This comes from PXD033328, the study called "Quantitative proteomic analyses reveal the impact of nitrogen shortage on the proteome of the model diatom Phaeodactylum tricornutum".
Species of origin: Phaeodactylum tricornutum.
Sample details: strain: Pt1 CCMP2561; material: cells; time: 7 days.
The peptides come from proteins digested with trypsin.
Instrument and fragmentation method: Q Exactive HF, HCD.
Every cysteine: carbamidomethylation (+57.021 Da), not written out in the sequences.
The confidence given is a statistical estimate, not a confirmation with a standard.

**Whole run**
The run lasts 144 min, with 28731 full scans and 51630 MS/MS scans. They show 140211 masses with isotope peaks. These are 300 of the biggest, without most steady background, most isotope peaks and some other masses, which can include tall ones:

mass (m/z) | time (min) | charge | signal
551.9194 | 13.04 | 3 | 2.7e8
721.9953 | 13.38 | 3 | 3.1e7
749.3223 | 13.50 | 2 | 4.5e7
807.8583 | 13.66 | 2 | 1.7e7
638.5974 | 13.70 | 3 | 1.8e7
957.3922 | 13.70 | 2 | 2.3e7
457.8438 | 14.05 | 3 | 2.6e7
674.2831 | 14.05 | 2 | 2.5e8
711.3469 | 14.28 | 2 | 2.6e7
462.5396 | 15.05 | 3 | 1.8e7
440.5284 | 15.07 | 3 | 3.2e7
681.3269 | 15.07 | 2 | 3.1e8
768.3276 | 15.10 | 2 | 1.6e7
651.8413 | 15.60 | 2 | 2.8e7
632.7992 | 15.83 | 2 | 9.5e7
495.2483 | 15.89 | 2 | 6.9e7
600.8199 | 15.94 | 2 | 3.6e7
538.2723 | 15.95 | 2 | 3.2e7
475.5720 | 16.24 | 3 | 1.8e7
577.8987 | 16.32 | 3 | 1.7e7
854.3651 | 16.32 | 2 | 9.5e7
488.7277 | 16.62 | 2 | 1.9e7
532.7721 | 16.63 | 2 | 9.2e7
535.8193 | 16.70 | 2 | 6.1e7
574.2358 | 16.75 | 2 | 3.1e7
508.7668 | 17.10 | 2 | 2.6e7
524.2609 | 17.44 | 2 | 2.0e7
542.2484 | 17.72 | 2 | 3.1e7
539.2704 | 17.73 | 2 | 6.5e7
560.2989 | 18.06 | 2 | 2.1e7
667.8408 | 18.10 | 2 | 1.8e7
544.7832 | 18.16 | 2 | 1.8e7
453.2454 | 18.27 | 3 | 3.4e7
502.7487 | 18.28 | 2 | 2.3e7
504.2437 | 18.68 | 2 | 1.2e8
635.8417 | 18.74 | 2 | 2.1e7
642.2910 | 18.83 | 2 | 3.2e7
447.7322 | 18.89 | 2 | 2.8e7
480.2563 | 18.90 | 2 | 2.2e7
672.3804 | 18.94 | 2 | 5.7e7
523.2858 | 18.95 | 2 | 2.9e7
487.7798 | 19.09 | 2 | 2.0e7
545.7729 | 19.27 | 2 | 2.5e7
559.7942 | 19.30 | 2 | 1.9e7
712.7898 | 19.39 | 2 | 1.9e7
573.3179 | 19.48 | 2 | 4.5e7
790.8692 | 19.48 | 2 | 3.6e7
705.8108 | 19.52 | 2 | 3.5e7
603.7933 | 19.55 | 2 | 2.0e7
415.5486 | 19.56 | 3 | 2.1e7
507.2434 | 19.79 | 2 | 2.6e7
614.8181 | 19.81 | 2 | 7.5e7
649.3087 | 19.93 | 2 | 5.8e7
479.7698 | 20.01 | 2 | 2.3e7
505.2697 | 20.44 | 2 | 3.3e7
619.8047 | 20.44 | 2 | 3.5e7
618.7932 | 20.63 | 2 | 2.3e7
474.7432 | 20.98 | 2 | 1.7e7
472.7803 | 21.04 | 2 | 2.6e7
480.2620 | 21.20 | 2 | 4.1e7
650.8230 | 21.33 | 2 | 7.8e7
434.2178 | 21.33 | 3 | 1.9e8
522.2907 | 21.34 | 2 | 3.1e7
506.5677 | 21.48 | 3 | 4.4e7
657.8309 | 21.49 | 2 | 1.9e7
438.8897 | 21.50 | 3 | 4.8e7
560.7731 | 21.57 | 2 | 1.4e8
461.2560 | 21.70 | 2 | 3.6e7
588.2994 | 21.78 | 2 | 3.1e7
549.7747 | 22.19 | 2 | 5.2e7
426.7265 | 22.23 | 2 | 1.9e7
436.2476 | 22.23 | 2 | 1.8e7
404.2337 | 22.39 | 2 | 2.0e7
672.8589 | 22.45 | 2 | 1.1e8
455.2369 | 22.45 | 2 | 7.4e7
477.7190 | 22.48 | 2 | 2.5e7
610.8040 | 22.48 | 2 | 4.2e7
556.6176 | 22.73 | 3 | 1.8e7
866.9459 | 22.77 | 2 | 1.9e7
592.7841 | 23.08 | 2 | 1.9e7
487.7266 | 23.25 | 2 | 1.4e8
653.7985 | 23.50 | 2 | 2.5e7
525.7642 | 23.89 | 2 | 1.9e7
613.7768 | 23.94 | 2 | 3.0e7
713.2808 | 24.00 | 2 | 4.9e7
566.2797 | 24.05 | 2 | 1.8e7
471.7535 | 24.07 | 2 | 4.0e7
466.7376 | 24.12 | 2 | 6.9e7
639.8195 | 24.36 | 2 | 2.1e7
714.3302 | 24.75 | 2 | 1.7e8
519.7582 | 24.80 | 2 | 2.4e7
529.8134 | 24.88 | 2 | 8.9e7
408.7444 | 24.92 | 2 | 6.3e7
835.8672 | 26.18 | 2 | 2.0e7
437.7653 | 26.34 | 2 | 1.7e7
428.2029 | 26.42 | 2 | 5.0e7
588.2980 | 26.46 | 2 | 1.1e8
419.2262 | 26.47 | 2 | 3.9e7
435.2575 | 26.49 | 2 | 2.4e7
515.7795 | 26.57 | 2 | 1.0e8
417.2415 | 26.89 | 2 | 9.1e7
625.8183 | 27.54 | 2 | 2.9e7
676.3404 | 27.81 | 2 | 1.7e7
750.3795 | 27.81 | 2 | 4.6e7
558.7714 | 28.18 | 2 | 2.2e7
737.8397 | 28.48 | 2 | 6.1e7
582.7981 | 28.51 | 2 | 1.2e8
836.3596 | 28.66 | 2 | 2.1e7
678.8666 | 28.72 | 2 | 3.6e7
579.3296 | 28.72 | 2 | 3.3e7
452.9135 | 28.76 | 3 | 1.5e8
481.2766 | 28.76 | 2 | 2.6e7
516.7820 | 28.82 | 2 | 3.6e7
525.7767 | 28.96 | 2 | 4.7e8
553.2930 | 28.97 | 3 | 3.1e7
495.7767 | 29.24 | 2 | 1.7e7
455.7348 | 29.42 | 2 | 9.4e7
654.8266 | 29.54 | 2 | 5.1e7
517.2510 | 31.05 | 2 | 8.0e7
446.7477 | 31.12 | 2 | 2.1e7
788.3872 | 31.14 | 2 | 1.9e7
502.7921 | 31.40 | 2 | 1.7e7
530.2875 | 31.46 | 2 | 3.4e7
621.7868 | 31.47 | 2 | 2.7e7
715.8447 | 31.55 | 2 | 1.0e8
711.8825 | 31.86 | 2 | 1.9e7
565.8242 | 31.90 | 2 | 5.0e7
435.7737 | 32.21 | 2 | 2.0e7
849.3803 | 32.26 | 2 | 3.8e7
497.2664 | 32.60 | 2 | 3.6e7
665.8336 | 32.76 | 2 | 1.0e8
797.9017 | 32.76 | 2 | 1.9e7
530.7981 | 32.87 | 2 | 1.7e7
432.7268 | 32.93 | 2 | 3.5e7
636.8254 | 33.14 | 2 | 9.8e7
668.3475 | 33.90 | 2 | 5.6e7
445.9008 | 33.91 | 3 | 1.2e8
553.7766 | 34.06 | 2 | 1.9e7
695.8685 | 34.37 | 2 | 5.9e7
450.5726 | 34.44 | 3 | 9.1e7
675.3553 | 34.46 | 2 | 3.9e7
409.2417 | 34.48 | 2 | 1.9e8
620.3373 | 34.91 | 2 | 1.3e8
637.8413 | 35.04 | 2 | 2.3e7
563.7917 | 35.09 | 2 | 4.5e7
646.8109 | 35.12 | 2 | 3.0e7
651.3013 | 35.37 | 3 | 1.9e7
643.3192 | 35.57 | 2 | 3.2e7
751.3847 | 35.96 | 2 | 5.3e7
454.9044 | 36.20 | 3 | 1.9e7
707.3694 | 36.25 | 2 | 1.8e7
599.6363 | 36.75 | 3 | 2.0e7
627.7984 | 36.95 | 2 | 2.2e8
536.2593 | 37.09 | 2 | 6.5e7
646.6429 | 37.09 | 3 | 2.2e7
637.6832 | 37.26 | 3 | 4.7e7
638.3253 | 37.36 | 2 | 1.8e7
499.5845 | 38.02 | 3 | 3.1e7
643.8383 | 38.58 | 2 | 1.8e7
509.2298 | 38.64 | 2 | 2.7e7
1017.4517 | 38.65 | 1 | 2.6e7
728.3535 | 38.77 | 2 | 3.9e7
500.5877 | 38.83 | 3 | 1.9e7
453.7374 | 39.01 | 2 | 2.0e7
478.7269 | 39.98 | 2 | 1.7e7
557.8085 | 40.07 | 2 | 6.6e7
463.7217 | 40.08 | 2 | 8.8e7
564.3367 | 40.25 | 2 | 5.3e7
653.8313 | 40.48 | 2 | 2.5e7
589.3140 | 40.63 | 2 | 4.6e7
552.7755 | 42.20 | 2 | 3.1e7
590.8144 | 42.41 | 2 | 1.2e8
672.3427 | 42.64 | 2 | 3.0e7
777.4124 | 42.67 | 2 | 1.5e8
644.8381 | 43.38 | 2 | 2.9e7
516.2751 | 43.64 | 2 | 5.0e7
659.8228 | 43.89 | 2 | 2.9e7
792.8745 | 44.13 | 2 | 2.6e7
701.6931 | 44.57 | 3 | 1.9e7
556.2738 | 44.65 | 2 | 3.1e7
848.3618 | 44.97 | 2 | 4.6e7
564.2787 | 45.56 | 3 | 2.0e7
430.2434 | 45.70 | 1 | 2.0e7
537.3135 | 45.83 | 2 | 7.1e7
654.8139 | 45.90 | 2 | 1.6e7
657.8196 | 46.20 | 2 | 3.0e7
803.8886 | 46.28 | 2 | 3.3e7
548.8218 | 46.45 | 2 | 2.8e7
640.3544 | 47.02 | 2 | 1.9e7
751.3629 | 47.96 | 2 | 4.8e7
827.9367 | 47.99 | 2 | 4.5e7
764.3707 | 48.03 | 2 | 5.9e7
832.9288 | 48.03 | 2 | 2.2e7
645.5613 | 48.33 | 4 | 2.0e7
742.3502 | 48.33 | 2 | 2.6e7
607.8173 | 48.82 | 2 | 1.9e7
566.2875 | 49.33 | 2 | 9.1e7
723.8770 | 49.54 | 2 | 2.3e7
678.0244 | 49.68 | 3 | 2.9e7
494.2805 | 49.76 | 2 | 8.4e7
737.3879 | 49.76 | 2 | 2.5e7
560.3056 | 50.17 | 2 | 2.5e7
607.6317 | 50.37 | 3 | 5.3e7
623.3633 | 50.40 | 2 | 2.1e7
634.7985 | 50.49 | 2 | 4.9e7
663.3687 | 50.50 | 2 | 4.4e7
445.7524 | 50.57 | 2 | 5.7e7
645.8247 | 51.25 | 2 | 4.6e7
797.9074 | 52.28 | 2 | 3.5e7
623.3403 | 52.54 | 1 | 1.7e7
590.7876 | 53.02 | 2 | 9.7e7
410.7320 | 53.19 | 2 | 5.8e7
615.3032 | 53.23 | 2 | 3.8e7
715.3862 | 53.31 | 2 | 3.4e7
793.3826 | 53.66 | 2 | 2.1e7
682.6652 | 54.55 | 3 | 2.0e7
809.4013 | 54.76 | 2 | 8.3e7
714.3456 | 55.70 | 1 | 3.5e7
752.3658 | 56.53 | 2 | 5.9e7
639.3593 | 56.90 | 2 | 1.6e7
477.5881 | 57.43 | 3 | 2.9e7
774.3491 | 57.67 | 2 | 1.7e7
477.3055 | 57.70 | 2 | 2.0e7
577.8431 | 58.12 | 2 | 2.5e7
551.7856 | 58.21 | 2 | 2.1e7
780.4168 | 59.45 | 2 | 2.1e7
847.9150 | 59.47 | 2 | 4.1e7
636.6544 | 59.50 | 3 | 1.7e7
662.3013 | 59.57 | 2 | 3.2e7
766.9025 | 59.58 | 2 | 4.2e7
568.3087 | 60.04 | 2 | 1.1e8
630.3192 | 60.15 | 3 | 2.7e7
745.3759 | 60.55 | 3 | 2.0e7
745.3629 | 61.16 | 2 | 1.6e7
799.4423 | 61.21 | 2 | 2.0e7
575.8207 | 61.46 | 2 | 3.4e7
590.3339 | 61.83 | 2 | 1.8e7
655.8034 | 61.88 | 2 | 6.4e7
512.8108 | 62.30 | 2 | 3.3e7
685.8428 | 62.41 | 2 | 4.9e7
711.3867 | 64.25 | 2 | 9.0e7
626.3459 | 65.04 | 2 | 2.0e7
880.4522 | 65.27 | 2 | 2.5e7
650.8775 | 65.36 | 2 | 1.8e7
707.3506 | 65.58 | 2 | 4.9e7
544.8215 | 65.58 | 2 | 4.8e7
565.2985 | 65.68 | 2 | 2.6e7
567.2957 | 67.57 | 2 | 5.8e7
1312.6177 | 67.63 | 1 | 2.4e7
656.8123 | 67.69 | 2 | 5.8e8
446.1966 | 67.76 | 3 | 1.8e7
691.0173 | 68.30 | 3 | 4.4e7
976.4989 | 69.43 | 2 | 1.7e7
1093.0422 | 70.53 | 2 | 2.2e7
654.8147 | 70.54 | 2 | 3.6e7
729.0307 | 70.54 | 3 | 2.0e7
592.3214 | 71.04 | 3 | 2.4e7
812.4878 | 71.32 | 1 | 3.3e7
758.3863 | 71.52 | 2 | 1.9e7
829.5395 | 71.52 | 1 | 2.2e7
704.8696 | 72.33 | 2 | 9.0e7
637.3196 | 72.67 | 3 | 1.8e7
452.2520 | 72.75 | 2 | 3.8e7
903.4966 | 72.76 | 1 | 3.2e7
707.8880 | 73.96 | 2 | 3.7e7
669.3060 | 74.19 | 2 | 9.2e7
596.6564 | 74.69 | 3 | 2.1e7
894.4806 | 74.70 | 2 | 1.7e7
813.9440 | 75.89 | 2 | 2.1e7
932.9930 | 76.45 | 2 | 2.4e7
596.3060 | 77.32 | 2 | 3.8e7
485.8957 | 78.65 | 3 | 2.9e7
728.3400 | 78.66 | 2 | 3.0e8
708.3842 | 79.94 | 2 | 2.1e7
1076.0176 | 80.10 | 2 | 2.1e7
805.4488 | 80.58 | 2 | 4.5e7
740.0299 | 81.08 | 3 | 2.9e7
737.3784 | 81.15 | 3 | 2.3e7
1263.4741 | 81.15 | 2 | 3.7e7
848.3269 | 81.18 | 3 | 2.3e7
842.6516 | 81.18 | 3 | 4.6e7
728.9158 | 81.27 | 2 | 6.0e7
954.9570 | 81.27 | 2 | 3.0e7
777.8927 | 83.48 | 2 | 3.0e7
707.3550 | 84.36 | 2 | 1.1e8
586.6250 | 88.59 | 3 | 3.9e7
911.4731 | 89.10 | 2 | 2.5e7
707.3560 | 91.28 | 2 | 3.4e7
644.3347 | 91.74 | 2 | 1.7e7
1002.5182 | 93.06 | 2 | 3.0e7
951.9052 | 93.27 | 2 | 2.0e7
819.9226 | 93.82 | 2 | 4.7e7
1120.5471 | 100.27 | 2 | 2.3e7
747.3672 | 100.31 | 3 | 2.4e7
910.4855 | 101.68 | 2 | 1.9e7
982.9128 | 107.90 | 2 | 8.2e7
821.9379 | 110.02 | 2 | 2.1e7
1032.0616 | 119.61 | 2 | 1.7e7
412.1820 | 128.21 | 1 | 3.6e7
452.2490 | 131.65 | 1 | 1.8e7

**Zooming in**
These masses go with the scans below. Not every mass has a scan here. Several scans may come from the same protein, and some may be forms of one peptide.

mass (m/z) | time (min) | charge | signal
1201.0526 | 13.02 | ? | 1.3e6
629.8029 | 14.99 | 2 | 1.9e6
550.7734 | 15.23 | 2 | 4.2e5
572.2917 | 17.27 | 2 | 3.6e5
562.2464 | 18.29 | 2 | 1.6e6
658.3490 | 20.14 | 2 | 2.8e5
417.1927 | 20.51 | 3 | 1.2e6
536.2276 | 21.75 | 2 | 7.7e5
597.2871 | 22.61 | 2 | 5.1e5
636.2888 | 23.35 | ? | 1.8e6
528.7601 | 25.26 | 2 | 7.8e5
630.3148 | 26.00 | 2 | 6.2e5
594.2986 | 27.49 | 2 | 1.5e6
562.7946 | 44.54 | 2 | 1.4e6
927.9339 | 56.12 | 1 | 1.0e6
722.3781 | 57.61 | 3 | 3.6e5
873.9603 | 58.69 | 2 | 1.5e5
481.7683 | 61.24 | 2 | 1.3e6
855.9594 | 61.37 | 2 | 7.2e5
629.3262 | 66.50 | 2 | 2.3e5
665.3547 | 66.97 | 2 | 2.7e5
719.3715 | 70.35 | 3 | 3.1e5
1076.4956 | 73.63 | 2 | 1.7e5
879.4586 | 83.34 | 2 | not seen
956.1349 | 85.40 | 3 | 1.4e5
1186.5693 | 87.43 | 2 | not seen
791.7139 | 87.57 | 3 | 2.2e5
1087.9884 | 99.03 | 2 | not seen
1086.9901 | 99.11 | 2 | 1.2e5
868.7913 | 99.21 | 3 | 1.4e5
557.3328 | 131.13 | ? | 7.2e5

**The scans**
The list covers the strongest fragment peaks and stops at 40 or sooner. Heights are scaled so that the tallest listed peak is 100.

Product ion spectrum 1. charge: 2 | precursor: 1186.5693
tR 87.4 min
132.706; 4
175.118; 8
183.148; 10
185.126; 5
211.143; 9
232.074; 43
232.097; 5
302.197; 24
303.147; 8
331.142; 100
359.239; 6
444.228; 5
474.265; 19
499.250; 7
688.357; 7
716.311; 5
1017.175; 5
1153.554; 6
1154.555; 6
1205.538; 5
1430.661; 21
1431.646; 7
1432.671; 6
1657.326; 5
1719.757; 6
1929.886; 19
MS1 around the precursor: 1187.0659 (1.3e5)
Assigned peaks:
  331.142 b3
  232.074 b2
  1430.661 y12
  474.265 y4
  183.148 LP-CO internal
  211.143 LP internal
  303.147 a3
  175.118 y1
  499.250 PISSN internal
  688.357 y6
  359.239 y3
  444.228 b4
  185.126 IA internal
Candidates:
1. CAVLPISSNPECNEIVDDIAR: 90%
Protein: glycine--tRNA ligase (PHATRDRAFT_19761, B7FX58)

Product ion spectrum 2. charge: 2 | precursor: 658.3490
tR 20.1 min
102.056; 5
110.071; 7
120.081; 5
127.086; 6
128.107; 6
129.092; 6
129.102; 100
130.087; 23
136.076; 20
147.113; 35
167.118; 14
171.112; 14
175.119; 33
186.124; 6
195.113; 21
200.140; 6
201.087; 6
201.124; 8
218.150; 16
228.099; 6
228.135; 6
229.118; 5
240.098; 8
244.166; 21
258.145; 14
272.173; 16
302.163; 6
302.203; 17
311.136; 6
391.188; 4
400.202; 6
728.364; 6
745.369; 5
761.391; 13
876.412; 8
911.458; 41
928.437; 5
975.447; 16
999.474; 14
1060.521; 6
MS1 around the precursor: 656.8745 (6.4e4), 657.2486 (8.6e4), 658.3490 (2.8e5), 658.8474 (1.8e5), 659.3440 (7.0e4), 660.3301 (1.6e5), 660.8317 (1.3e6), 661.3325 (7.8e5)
Assigned peaks:
  129.102 y1-H2O
  147.113 y1
  130.087 y1-NH3
  218.150 y2
  999.474 b11
  201.124 y2-NH3
  728.364 b8
  400.202 b9++
  200.140 b2
  928.437 b10
  102.056 Imm-E
Candidates:
1. KAGDADAVAEAVAK: 99%
Protein: glycine--tRNA ligase (PHATRDRAFT_19761, B7FX58)

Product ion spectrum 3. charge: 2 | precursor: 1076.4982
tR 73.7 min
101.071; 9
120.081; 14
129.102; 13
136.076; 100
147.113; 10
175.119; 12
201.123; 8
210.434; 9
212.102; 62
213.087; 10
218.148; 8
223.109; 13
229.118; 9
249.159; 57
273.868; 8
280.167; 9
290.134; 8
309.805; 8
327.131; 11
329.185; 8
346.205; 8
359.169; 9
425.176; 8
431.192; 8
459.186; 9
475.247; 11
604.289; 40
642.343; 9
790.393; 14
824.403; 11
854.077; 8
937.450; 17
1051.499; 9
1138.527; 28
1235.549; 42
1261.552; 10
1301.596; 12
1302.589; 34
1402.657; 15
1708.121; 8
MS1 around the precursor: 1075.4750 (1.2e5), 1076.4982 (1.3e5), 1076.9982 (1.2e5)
Assigned peaks:
  136.076 Imm-Y
  212.102 PN internal
  249.159 a2
  604.289 y5
  1138.527 y10
  937.450 y8
  120.081 Imm-F
  790.393 y7
  129.102 y1-H2O
  1301.596 y11
  475.247 y4
  213.087 DP internal
  147.113 y1
  101.071 Imm-Q
  229.118 ID internal
  1051.499 y9
  359.169 PNF internal
  329.185 y3-NH3
  201.123 y2-NH3
  346.205 y3
  218.148 y2
Candidates:
1. YIDPNFTYSNFSVEEQAK: 99%
Protein: RmlD-like substrate binding domain-containing protein (PHATRDRAFT_23281, B7GAV2)

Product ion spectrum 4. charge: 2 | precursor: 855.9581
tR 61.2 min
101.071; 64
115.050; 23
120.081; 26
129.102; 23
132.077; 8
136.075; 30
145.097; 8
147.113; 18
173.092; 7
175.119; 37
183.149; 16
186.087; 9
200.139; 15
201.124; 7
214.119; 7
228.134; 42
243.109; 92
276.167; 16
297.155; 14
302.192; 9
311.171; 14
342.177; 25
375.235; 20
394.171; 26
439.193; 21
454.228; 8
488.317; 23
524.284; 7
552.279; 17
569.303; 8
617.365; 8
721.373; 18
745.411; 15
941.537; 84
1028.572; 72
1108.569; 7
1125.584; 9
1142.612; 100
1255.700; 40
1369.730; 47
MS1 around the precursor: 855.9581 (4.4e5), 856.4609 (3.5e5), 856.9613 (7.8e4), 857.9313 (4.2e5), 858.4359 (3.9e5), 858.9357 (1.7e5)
Assigned peaks:
  1142.612 y10
  243.109 b3
  941.537 y8
  1028.572 y9
  101.071 Imm-Q
  1369.730 y12
  228.134 QV internal
  1255.700 y11
  175.119 y1
  342.177 b4
  115.050 b2
  488.317 y4
  439.193 b5-NH3
  375.235 y3
  552.279 b6-NH3
  276.167 y2
  200.139 QV-CO internal
  1125.584 y10-NH3
  186.087 GQ internal
  569.303 b6
  454.228 PVQE internal
  617.365 y5
  201.124 VT internal
  214.119 VN internal
Candidates:
1. GGQVNLNSPVQEIVTR: 99%
Protein: Amine oxidase (PTTT1_LOCUS12272, A0A8J9X259)

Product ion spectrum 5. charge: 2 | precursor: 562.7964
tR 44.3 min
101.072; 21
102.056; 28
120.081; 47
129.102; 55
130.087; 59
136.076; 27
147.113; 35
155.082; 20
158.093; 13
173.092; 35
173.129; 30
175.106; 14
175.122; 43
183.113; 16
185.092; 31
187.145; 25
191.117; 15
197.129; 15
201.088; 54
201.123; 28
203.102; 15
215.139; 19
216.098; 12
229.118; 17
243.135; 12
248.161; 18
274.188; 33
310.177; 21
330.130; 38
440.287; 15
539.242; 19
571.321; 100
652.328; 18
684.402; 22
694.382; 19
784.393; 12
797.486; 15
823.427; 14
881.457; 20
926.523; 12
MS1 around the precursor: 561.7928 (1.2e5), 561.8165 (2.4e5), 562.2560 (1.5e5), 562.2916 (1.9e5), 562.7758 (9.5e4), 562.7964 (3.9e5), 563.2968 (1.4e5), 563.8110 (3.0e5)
Assigned peaks:
  130.087 y1-NH3
  129.102 y1-H2O
  120.081 Imm-F
  147.113 y1
  185.092 b2-H2O
  102.056 Imm-E
  310.177 y5-H2O++
  694.382 y6
  248.161 y2
  203.102 b2
  823.427 y7
  175.106 a2
Candidates:
1. TTVEGFEITK: 99%
Protein: glycine--tRNA ligase (PHATRDRAFT_19761, B7FX58)

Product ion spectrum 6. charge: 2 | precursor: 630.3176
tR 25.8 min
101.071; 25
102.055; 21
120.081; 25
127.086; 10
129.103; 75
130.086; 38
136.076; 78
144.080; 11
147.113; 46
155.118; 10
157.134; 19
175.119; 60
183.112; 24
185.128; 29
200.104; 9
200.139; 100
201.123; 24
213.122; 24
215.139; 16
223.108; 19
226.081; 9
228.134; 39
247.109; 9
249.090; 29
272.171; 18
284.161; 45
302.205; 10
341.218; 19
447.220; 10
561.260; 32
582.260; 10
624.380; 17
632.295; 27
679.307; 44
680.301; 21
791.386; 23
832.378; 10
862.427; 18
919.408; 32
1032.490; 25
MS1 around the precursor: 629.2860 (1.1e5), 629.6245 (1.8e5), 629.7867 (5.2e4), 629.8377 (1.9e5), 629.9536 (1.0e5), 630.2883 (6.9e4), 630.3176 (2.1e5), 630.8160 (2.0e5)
Assigned peaks:
  129.103 y1-H2O
  147.113 y1
  130.086 y1-NH3
  919.408 y8
  185.128 b2
  102.055 Imm-E
  341.218 b4
  157.134 a2
  832.378 y7
Candidates:
1. ALGVSSGPEWEK: 75%
Protein: Uncharacterized protein (PTTT1_LOCUS10223, A0A8J9X484), if the peptide is right

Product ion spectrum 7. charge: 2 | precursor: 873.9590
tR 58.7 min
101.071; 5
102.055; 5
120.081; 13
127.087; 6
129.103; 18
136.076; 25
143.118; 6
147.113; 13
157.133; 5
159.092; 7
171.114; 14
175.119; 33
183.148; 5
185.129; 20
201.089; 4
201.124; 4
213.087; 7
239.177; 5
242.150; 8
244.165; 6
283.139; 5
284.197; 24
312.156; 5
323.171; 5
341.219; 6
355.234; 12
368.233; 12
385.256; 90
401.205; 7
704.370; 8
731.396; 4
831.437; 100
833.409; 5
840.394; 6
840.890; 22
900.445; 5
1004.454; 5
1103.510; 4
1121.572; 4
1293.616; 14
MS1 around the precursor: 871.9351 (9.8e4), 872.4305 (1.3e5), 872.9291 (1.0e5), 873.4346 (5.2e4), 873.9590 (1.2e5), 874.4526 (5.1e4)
Assigned peaks:
  284.197 b3
  185.129 b2
  129.103 y1-H2O
  1293.616 y13
  147.113 y1
  355.234 b4
  157.133 a2
  102.055 Imm-E
  1121.572 y11
Candidates:
1. IAVAVGDASTETAVDSLK: 90%
Protein: Exocyst complex component Sec10-like alpha-helical bundle domain-containing protein (PHATRDRAFT_48959, B7G909)

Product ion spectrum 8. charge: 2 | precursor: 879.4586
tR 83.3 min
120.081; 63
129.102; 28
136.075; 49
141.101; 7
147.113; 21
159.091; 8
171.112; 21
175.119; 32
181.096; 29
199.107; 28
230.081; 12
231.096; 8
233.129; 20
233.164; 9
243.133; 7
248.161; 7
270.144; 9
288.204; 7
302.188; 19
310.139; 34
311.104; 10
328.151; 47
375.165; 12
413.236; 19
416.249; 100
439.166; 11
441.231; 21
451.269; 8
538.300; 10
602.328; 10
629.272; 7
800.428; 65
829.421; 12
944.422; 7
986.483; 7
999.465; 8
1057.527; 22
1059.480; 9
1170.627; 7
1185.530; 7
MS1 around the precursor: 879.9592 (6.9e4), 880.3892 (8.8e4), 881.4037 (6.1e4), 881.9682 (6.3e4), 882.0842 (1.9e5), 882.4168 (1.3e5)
Assigned peaks:
  416.249 y4
  800.428 y7
  120.081 Imm-F
  328.151 PTE internal
  310.139 PTE-H2O internal
  129.102 y1-H2O
  1057.527 y10
  441.231 PTEI internal
  147.113 y1
  602.328 y5
  233.164 a2
  270.144 PAT internal
  159.091 Imm-W
  986.483 y9
  248.161 y2
Candidates:
1. LFPTEIAADPTWPATK: 99%
Protein: Amine oxidase (PTTT1_LOCUS12272, A0A8J9X259)

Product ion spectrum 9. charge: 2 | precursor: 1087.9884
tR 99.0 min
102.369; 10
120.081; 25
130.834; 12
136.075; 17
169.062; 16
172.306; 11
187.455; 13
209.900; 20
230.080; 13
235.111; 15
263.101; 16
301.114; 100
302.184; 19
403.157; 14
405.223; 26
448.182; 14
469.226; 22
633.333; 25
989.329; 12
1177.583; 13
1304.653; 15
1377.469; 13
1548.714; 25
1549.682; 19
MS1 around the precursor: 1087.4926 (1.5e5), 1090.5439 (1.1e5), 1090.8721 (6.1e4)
Assigned peaks:
  301.114 b3
  405.223 y3-CH4SO
  633.333 y5-CH4SO
  1548.714 y13-CH4SO
  120.081 Imm-F
  469.226 y3
  169.062 b2-NH3
  1304.653 y11-CH4SO
  448.182 b4
Candidates:
1. GQDFIDEQDELSVLDFM[+15.9949]R with an M+2 precursor: 40%
2. GQDFIDEQ[+0.9840]DELSVLDFM[+15.9949]R with an M+1 precursor: 10%
A deamidated peptide is hard to tell from a heavier isotope of the unmodified one.
Protein: Amine oxidase (PTTT1_LOCUS12272, A0A8J9X259), if the peptide is right

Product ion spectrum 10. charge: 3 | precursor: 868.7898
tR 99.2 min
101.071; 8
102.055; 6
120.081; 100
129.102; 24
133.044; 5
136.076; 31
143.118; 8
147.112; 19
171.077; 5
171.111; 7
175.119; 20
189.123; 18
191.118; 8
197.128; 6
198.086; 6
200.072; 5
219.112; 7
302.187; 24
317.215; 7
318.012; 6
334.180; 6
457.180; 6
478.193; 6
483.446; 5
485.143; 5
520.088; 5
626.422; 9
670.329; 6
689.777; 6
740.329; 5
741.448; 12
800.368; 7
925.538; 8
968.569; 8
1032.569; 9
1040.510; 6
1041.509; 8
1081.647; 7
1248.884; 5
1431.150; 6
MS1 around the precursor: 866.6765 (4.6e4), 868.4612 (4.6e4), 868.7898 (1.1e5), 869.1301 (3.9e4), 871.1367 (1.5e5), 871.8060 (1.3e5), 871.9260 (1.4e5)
Assigned peaks: no assignments
Candidates: no reliable match

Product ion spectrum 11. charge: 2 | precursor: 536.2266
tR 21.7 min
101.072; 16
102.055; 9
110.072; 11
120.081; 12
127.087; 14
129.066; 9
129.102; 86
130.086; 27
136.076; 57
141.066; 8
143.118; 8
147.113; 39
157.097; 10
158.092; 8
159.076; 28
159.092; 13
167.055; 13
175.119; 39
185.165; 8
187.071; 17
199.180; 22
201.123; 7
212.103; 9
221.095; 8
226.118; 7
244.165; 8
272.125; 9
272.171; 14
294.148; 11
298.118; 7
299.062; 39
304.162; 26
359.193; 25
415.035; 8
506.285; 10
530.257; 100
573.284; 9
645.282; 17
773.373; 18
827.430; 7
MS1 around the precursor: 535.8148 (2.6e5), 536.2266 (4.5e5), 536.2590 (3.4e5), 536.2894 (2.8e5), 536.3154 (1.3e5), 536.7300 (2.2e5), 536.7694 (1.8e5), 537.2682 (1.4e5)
Assigned peaks:
  129.102 y1-H2O
  147.113 y1
  130.086 y1-NH3
  159.092 Imm-W
  294.148 y2
  573.284 y5-CH4SO
  102.055 Imm-E
  221.095 a2
Candidates:
1. M[+15.9949]TWEDVM[+15.9949]K: 90%
Protein: glycine--tRNA ligase (PHATRDRAFT_19761, B7FX58)

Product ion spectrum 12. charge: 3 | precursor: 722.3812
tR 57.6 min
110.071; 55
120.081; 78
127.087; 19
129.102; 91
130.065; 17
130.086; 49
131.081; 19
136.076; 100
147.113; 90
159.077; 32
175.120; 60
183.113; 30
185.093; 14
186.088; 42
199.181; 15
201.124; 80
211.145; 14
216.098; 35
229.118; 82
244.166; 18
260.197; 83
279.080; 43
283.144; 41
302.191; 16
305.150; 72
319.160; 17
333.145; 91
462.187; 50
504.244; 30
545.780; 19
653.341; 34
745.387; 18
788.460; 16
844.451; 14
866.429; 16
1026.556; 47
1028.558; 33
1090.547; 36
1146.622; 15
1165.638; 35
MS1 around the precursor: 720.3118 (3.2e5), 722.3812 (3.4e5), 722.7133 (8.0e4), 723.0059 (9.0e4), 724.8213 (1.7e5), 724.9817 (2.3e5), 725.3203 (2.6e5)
Assigned peaks:
  129.102 y1-H2O
  147.113 y1
  229.118 b2
  201.124 a2
  110.071 Imm-H
  130.086 y1-NH3
  1165.638 y11
  216.098 TGG internal
  1028.558 y10
  504.244 y5
  745.387 y7
  319.160 y3
  844.451 y8
Candidates:
1. LDVTTGGQEVHAIVLQGQGDK: 90%
Protein: Enoyl-CoA hydratase (PTTT1_LOCUS11109, A0A8J9SHC4)

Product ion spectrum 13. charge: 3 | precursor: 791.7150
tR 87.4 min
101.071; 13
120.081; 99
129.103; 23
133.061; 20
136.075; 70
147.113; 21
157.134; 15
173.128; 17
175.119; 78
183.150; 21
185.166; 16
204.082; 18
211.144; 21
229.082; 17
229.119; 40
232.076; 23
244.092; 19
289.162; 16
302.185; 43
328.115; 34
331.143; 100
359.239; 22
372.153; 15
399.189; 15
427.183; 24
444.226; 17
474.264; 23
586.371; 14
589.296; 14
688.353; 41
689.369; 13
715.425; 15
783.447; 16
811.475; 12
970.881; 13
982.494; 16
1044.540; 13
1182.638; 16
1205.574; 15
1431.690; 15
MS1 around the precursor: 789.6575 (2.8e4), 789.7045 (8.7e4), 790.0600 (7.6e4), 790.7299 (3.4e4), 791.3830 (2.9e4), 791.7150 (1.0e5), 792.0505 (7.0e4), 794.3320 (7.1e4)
Assigned peaks:
  331.143 b3
  175.119 y1
  688.353 y6
  474.264 y4
  232.076 b2
  359.239 y3
  204.082 a2
  444.226 b4
  783.447 y7-H2O
  589.296 y5
  1044.540 y9
Candidates:
1. CAVLPISSNPECNEIVDDIAR with an M+1 precursor: 90%
Protein: glycine--tRNA ligase (PHATRDRAFT_19761, B7FX58)

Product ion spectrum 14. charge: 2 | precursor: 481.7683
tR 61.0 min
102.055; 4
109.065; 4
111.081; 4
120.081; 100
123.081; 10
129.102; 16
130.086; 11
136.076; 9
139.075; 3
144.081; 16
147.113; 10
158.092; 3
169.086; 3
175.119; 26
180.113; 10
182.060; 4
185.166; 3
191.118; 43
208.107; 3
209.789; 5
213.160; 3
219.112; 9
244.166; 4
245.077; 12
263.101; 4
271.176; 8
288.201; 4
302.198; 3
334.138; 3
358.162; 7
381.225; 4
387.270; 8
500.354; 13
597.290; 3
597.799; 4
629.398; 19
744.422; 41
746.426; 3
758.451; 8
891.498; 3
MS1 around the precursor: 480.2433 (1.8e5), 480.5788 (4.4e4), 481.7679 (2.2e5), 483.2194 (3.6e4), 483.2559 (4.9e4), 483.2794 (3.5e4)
Assigned peaks:
  120.081 Imm-F
  191.118 a2
  744.422 y6
  175.119 y1
  629.398 y5
  500.354 y4
  245.077 DE internal
  219.112 b2
  387.270 y3
  271.176 y2-NH3
  358.162 DEL internal
  102.055 Imm-E
  288.201 y2
  263.101 FD internal
  158.092 y1-NH3
  213.160 LV internal
  334.138 b3
  891.498 y7
  185.166 LV-CO internal
Candidates:
1. AFDELVLR: 99%
Protein: glycine--tRNA ligase (PHATRDRAFT_19761, B7FX58)

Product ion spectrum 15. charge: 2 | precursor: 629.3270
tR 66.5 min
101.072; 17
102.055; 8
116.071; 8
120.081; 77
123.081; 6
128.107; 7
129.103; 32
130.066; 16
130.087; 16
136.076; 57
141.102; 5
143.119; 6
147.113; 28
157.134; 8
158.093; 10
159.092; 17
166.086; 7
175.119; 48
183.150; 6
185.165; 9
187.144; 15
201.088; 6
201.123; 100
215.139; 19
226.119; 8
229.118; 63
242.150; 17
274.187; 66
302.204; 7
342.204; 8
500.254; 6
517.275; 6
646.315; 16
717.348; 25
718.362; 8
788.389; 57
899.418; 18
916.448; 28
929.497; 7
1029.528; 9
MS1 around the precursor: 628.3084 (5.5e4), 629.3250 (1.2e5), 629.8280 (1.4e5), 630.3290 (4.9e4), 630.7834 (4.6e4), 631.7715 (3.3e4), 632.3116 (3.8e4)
Assigned peaks:
  201.123 a2
  274.187 y2
  229.118 b2
  788.389 y7
  175.119 y1
  916.448 y8
  717.348 y6
  899.418 y8-NH3
  242.150 LQ internal
  101.072 Imm-Q
  646.315 y5
  158.093 y1-NH3
  1029.528 y9
  102.055 Imm-E
  342.204 b3
  201.088 AE internal
  517.275 y4
Candidates:
1. DLLQAAEQDVR: 99%
Protein: Exocyst complex component Sec10-like alpha-helical bundle domain-containing protein (PHATRDRAFT_48959, B7G909)

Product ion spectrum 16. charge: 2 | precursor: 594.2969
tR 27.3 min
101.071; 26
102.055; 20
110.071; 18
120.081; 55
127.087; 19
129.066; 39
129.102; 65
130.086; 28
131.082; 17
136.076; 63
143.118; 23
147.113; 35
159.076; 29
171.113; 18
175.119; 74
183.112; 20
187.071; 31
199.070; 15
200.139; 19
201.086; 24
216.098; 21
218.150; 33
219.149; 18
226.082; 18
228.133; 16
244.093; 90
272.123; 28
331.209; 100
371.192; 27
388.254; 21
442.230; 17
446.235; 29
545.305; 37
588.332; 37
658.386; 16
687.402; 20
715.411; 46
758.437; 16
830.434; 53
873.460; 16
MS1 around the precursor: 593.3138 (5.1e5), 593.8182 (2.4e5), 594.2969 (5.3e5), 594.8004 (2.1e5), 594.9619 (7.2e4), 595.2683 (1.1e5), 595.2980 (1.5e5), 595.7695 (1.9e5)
Assigned peaks:
  244.093 b3
  129.102 y1-H2O
  129.066 b2
  588.332 y6
  147.113 y1
  218.150 y2
  130.086 y1-NH3
  272.123 AEA internal
  371.192 AVAE internal
  101.071 a2
  388.254 y4
  216.098 a3
  102.055 Imm-E
  687.402 y7
  200.139 y2-H2O
  226.082 b3-H2O
  873.460 y9
  758.437 y8
Candidates:
1. AGDADAVAEAVAK: 99%
Protein: glycine--tRNA ligase (PHATRDRAFT_19761, B7FX58)

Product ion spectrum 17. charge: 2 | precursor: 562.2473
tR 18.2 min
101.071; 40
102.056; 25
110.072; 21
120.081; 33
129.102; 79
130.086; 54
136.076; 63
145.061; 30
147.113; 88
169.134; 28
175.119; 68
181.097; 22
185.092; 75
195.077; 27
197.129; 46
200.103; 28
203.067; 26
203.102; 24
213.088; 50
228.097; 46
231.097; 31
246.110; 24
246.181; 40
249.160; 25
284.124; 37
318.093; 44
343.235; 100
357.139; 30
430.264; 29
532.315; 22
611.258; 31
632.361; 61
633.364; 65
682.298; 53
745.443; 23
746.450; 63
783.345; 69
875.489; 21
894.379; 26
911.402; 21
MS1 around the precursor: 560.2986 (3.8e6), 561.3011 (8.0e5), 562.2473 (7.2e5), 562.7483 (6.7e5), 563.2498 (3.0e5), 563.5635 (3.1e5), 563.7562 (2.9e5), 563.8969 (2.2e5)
Assigned peaks:
  185.092 a2
  783.345 y6
  175.119 y1
  682.298 y5
  213.088 b2
  101.071 Imm-Q
  120.081 Imm-F
  611.258 y4
  195.077 b2-H2O
  894.379 y7-NH3
  102.056 Imm-E
  911.402 y7
Candidates:
1. DPQTAECFR: 99%
Protein: glycine--tRNA ligase (PHATRDRAFT_19761, B7FX58)

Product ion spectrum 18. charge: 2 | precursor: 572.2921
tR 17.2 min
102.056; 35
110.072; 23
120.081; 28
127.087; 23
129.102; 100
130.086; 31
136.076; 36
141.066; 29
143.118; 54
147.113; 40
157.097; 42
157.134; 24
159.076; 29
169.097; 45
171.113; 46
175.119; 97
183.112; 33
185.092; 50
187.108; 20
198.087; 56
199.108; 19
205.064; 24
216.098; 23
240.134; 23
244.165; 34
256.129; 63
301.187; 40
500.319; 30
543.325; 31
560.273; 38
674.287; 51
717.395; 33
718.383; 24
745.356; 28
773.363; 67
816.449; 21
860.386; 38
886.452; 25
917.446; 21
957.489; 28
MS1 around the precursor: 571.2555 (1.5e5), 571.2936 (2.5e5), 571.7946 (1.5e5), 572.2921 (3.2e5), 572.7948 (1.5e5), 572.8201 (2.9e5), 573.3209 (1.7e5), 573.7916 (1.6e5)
Assigned peaks:
  175.119 y1
  143.118 a2
  171.113 b2
  560.273 y6
  860.386 y9
  745.356 y8
Candidates:
1. VALDANGAAADR: 90%
Protein: Bacterial bifunctional deaminase-reductase C-terminal domain-containing protein (PTTT1_LOCUS46139, A0A8J9TDY6)

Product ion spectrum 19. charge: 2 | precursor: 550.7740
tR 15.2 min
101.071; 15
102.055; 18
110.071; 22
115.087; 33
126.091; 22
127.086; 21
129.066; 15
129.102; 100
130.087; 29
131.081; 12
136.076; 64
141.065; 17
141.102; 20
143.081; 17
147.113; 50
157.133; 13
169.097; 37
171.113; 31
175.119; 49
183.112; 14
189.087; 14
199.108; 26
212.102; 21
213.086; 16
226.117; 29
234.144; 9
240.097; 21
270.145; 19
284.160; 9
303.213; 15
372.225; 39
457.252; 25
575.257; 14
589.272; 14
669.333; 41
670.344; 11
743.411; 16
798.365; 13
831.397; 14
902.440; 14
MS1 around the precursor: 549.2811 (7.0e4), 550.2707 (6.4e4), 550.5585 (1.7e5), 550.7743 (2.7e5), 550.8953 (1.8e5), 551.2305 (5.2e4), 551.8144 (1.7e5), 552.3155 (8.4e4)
Assigned peaks:
  129.102 y1-H2O
  147.113 y1
  372.225 y3
  171.113 a2
  130.087 y1-NH3
  199.108 b2
  270.145 b3
  102.055 Imm-E
  101.071 Imm-Q
  589.272 y5
  902.440 y8
  831.397 y7
Candidates:
1. TPALEGCPQK: 99%
Protein: Ribosomal protein S12 (rps12, F1DGN9)

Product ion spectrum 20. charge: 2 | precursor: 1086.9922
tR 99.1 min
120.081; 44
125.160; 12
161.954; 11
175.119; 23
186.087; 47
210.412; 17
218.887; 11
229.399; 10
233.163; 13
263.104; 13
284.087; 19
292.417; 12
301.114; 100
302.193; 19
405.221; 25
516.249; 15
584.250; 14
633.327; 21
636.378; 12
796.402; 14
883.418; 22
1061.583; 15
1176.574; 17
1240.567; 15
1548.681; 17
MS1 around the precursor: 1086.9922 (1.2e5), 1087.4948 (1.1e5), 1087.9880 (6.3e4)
Assigned peaks:
  301.114 b3
  186.087 b2
  120.081 Imm-F
  405.221 y3-CH4SO
  175.119 y1
  284.087 b3-NH3
  584.250 y4
  796.402 y6
  263.104 DF internal
Candidates:
1. GQDFIDEQDELSVLDFM[+15.9949]R: 90%
Protein: Amine oxidase (PTTT1_LOCUS12272, A0A8J9X259)

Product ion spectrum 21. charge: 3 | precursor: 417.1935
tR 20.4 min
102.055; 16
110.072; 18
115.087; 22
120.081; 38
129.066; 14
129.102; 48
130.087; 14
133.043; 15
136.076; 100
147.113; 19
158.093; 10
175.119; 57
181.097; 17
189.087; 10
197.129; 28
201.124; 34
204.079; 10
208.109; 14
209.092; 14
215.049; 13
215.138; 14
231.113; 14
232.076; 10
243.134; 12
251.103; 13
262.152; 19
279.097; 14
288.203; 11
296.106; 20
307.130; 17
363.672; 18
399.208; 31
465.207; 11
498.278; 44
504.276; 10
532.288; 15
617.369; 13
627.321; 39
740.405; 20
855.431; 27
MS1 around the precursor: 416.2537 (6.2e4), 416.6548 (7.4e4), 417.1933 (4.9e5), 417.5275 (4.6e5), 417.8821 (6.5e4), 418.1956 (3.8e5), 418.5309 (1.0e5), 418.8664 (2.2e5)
Assigned peaks:
  136.076 Imm-Y
  175.119 y1
  498.278 y4
  627.321 y5
  399.208 y3
  855.431 y7
  740.405 y6
  262.152 y2
  110.072 Imm-H
  102.055 Imm-E
  133.043 Imm-C(cam)
  279.097 YD internal
  215.138 LE-CO internal
  251.103 YD-CO internal
  243.134 LE internal
  158.093 y1-NH3
  204.079 a2
  232.076 b2
Candidates:
1. ACYDLEVHSR: 99%
Protein: glycine--tRNA ligase (PHATRDRAFT_19761, B7FX58)

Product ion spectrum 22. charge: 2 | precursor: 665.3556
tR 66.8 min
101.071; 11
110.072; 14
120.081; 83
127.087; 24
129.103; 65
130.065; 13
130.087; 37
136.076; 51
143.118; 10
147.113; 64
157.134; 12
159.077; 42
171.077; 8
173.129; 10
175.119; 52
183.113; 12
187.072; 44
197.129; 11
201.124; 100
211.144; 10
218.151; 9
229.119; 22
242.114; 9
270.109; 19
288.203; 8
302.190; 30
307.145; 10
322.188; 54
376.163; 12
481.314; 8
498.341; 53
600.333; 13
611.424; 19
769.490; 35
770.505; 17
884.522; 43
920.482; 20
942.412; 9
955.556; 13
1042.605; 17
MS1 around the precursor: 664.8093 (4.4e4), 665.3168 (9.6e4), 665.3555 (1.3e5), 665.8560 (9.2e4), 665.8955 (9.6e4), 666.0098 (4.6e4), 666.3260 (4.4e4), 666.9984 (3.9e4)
Assigned peaks:
  498.341 y4
  175.119 y1
  187.072 b2
  884.522 y8
  159.077 a2
  769.490 y7
  270.109 b3-H2O
  611.424 y5
  955.556 y9
  288.203 y2
  481.314 y4-NH3
Candidates:
1. DATSADSAIPLLR: 99%
Protein: Carboxylyase (PHATRDRAFT_54355, B7FWM5)

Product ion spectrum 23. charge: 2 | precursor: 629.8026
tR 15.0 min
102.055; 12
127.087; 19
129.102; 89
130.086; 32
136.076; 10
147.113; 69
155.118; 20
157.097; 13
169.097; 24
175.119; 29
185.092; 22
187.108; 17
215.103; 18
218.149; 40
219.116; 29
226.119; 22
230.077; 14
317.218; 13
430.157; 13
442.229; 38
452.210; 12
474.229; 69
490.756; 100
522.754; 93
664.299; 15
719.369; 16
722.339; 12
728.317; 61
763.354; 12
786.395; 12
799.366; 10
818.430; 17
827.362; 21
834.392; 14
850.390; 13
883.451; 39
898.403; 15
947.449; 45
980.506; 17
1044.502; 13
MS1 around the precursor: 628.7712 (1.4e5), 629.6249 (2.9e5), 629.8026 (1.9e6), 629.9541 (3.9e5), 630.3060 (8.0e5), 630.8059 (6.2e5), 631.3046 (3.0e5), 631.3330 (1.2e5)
Assigned peaks:
  490.756 y9-CH4SO++
  522.754 y9++
  129.102 y1-H2O
  147.113 y1
  474.229 y8++
  947.449 y8
  218.149 y2
  883.451 y8-CH4SO
  442.229 y8-CH4SO++
  130.086 y1-NH3
  215.103 b2
  187.108 a2
  980.506 y9-CH4SO
  850.390 y7
  1044.502 y9
  317.218 y3
  452.210 PPQE internal
  102.055 Imm-E
  722.339 y6
  786.395 y7-CH4SO
Candidates:
1. VDPPQEM[+15.9949]EVAK: 99%
Protein: glycine--tRNA ligase (PHATRDRAFT_19761, B7FX58)

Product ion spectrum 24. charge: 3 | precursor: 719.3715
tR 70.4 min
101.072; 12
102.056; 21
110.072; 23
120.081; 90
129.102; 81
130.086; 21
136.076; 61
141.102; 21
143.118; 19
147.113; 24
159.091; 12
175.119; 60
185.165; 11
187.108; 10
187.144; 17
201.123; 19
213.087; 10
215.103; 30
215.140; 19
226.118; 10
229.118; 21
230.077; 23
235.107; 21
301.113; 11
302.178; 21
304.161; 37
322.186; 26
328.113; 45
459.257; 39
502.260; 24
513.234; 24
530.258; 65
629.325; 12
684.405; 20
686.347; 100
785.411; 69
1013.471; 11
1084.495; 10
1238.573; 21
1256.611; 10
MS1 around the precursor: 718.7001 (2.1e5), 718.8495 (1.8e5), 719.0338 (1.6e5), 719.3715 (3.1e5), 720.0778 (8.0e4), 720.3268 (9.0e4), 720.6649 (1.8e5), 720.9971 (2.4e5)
Assigned peaks:
  686.347 y6
  785.411 y7
  530.258 y4
  136.076 Imm-Y
  175.119 y1
  304.161 y2
  215.103 b2
  513.234 y4-NH3
  110.072 Imm-H
  1238.573 b12-H2O
  102.056 Imm-E
  215.140 TL internal
  187.144 TL-CO internal
  101.072 Imm-Q
  629.325 y5
  1013.471 b9
  187.108 a2
  1084.495 b10
Candidates:
1. VDAEYVHQAAATLVGVPEER with an M+2 precursor: 99%
Protein: Carboxylyase (PHATRDRAFT_54355, B7FWM5)

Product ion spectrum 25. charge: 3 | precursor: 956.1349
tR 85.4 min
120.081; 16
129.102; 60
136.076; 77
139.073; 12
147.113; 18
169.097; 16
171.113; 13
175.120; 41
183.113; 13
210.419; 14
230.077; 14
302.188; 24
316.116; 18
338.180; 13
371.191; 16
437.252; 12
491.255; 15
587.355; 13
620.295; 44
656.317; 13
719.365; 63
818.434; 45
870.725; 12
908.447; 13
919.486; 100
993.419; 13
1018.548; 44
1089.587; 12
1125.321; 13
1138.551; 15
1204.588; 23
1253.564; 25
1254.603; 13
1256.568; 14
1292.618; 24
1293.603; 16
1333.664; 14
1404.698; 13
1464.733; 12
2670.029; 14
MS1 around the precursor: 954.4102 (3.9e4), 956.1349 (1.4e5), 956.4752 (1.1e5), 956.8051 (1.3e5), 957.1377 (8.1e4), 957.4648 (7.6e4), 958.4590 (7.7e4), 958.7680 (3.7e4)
Assigned peaks:
  919.486 y8
  136.076 Imm-Y
  719.365 y6
  818.434 y7
  1018.548 y9
  620.295 y5
  175.120 y1
  1292.618 b12
  316.116 AED internal
  371.191 EVAA internal
  491.255 y4
  1333.664 y12
  171.113 VA internal
  1404.698 y13
  587.355 b5
  1089.587 y10
Candidates:
1. KYPVVSTGDDTEVAAEDAVTVVEQTSR: 90%
Protein: glycine--tRNA ligase (PHATRDRAFT_19761, B7FX58)

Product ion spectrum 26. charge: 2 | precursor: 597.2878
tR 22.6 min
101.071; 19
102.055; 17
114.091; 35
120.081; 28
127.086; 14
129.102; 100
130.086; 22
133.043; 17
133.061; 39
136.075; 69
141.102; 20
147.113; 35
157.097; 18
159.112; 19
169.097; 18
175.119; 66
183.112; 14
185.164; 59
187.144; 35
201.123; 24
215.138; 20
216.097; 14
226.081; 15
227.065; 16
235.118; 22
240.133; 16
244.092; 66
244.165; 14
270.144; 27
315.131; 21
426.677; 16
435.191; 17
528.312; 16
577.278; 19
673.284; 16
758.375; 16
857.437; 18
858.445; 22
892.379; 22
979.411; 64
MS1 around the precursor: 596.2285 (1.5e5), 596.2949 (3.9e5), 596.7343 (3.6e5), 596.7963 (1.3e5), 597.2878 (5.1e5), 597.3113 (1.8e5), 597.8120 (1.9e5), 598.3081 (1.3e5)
Assigned peaks:
  175.119 y1
  979.411 y8
  185.164 a2
  892.379 y7
  577.278 y4
  102.055 Imm-E
  133.043 Imm-C(cam)
Candidates:
1. VLSGEECLER with an M+2 precursor: 75%
Protein: Enoyl-CoA hydratase (PTTT1_LOCUS11109, A0A8J9SHC4), if the peptide is right

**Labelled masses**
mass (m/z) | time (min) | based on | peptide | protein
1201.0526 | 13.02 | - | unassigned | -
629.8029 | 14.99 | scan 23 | VDPPQEM[+15.9949]EVAK | glycine--tRNA ligase (B7FX58)
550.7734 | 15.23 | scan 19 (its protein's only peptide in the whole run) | TPALEGCPQK | rps12 (rests on one peptide)
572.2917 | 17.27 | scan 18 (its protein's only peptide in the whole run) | VALDANGAAADR | Bacterial bifunctional deaminase-reductase C-terminal domain-containing protein (A0A8J9TDY6) (rests on one peptide)
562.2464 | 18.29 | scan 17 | DPQTAECFR | glycine--tRNA ligase (B7FX58)
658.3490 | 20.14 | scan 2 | KAGDADAVAEAVAK | glycine--tRNA ligase (B7FX58)
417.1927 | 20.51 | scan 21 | ACYDLEVHSR | glycine--tRNA ligase (B7FX58)
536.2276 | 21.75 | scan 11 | M[+15.9949]TWEDVM[+15.9949]K | glycine--tRNA ligase (B7FX58)
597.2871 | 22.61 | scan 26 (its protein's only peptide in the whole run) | VLSGEECLER with an M+2 precursor (uncertain) | Enoyl-CoA hydratase (A0A8J9SHC4), if the peptide is right (rests on one peptide)
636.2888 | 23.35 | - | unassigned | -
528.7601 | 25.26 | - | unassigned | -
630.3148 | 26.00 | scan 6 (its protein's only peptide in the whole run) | ALGVSSGPEWEK (uncertain) | Uncharacterized protein (A0A8J9X484), if the peptide is right (rests on one peptide)
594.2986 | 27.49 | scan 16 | AGDADAVAEAVAK | glycine--tRNA ligase (B7FX58)
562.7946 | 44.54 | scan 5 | TTVEGFEITK | glycine--tRNA ligase (B7FX58)
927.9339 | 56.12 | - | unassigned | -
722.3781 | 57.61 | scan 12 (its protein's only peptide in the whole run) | LDVTTGGQEVHAIVLQGQGDK | Enoyl-CoA hydratase (A0A8J9SHC4) (rests on one peptide)
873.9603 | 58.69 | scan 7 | IAVAVGDASTETAVDSLK | Exocyst complex component Sec10-like alpha-helical bundle domain-containing protein (B7G909)
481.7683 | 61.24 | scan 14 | AFDELVLR | glycine--tRNA ligase (B7FX58)
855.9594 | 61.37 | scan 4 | GGQVNLNSPVQEIVTR | Amine oxidase (A0A8J9X259)
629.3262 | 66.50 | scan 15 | DLLQAAEQDVR | Exocyst complex component Sec10-like alpha-helical bundle domain-containing protein (B7G909)
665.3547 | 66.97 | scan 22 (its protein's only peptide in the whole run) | DATSADSAIPLLR | Carboxylyase (B7FWM5) (rests on one peptide)
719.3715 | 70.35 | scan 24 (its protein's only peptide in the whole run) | VDAEYVHQAAATLVGVPEER with an M+2 precursor | Carboxylyase (B7FWM5) (rests on one peptide)
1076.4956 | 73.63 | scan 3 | YIDPNFTYSNFSVEEQAK | RmlD-like substrate binding domain-containing protein (B7GAV2)
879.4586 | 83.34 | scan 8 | LFPTEIAADPTWPATK | Amine oxidase (A0A8J9X259)
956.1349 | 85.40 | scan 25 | KYPVVSTGDDTEVAAEDAVTVVEQTSR | glycine--tRNA ligase (B7FX58)
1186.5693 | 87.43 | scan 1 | CAVLPISSNPECNEIVDDIAR | glycine--tRNA ligase (B7FX58)
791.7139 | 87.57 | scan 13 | CAVLPISSNPECNEIVDDIAR with an M+1 precursor | glycine--tRNA ligase (B7FX58)
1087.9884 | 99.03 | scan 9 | GQDFIDEQDELSVLDFM[+15.9949]R with an M+2 precursor (only a guess) | Amine oxidase (A0A8J9X259), if the peptide is right
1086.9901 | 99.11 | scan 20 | GQDFIDEQDELSVLDFM[+15.9949]R | Amine oxidase (A0A8J9X259)
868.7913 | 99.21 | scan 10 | unassigned | -
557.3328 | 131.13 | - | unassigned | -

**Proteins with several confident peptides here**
- Scans 1, 2, 5, 11, 13, 14, 16, 17, 21, 23 and 25: 10 peptides of glycine--tRNA ligase (PHATRDRAFT_19761, B7FX58). These scans cover residues 32-45, 71-78, 153-161, 413-422, 434-444, 490-499, 562-582 and 658-692 of its 702 residues.
- Scans 4, 8 and 20: 3 peptides of Amine oxidase (PTTT1_LOCUS12272, A0A8J9X259). These scans cover residues 227-244, 316-331 and 468-483 of its 624 residues. Scan 9 may belong here too.
- Scans 7 and 15: 2 peptides of Exocyst complex component Sec10-like alpha-helical bundle domain-containing protein (PHATRDRAFT_48959, B7G909). These scans cover residues 143-153 and 675-692 of its 1540 residues.
- Scans 22 and 24: 2 peptides of Carboxylyase (PHATRDRAFT_54355, B7FWM5). These scans cover residues 140-152 and 199-218 of its 667 residues.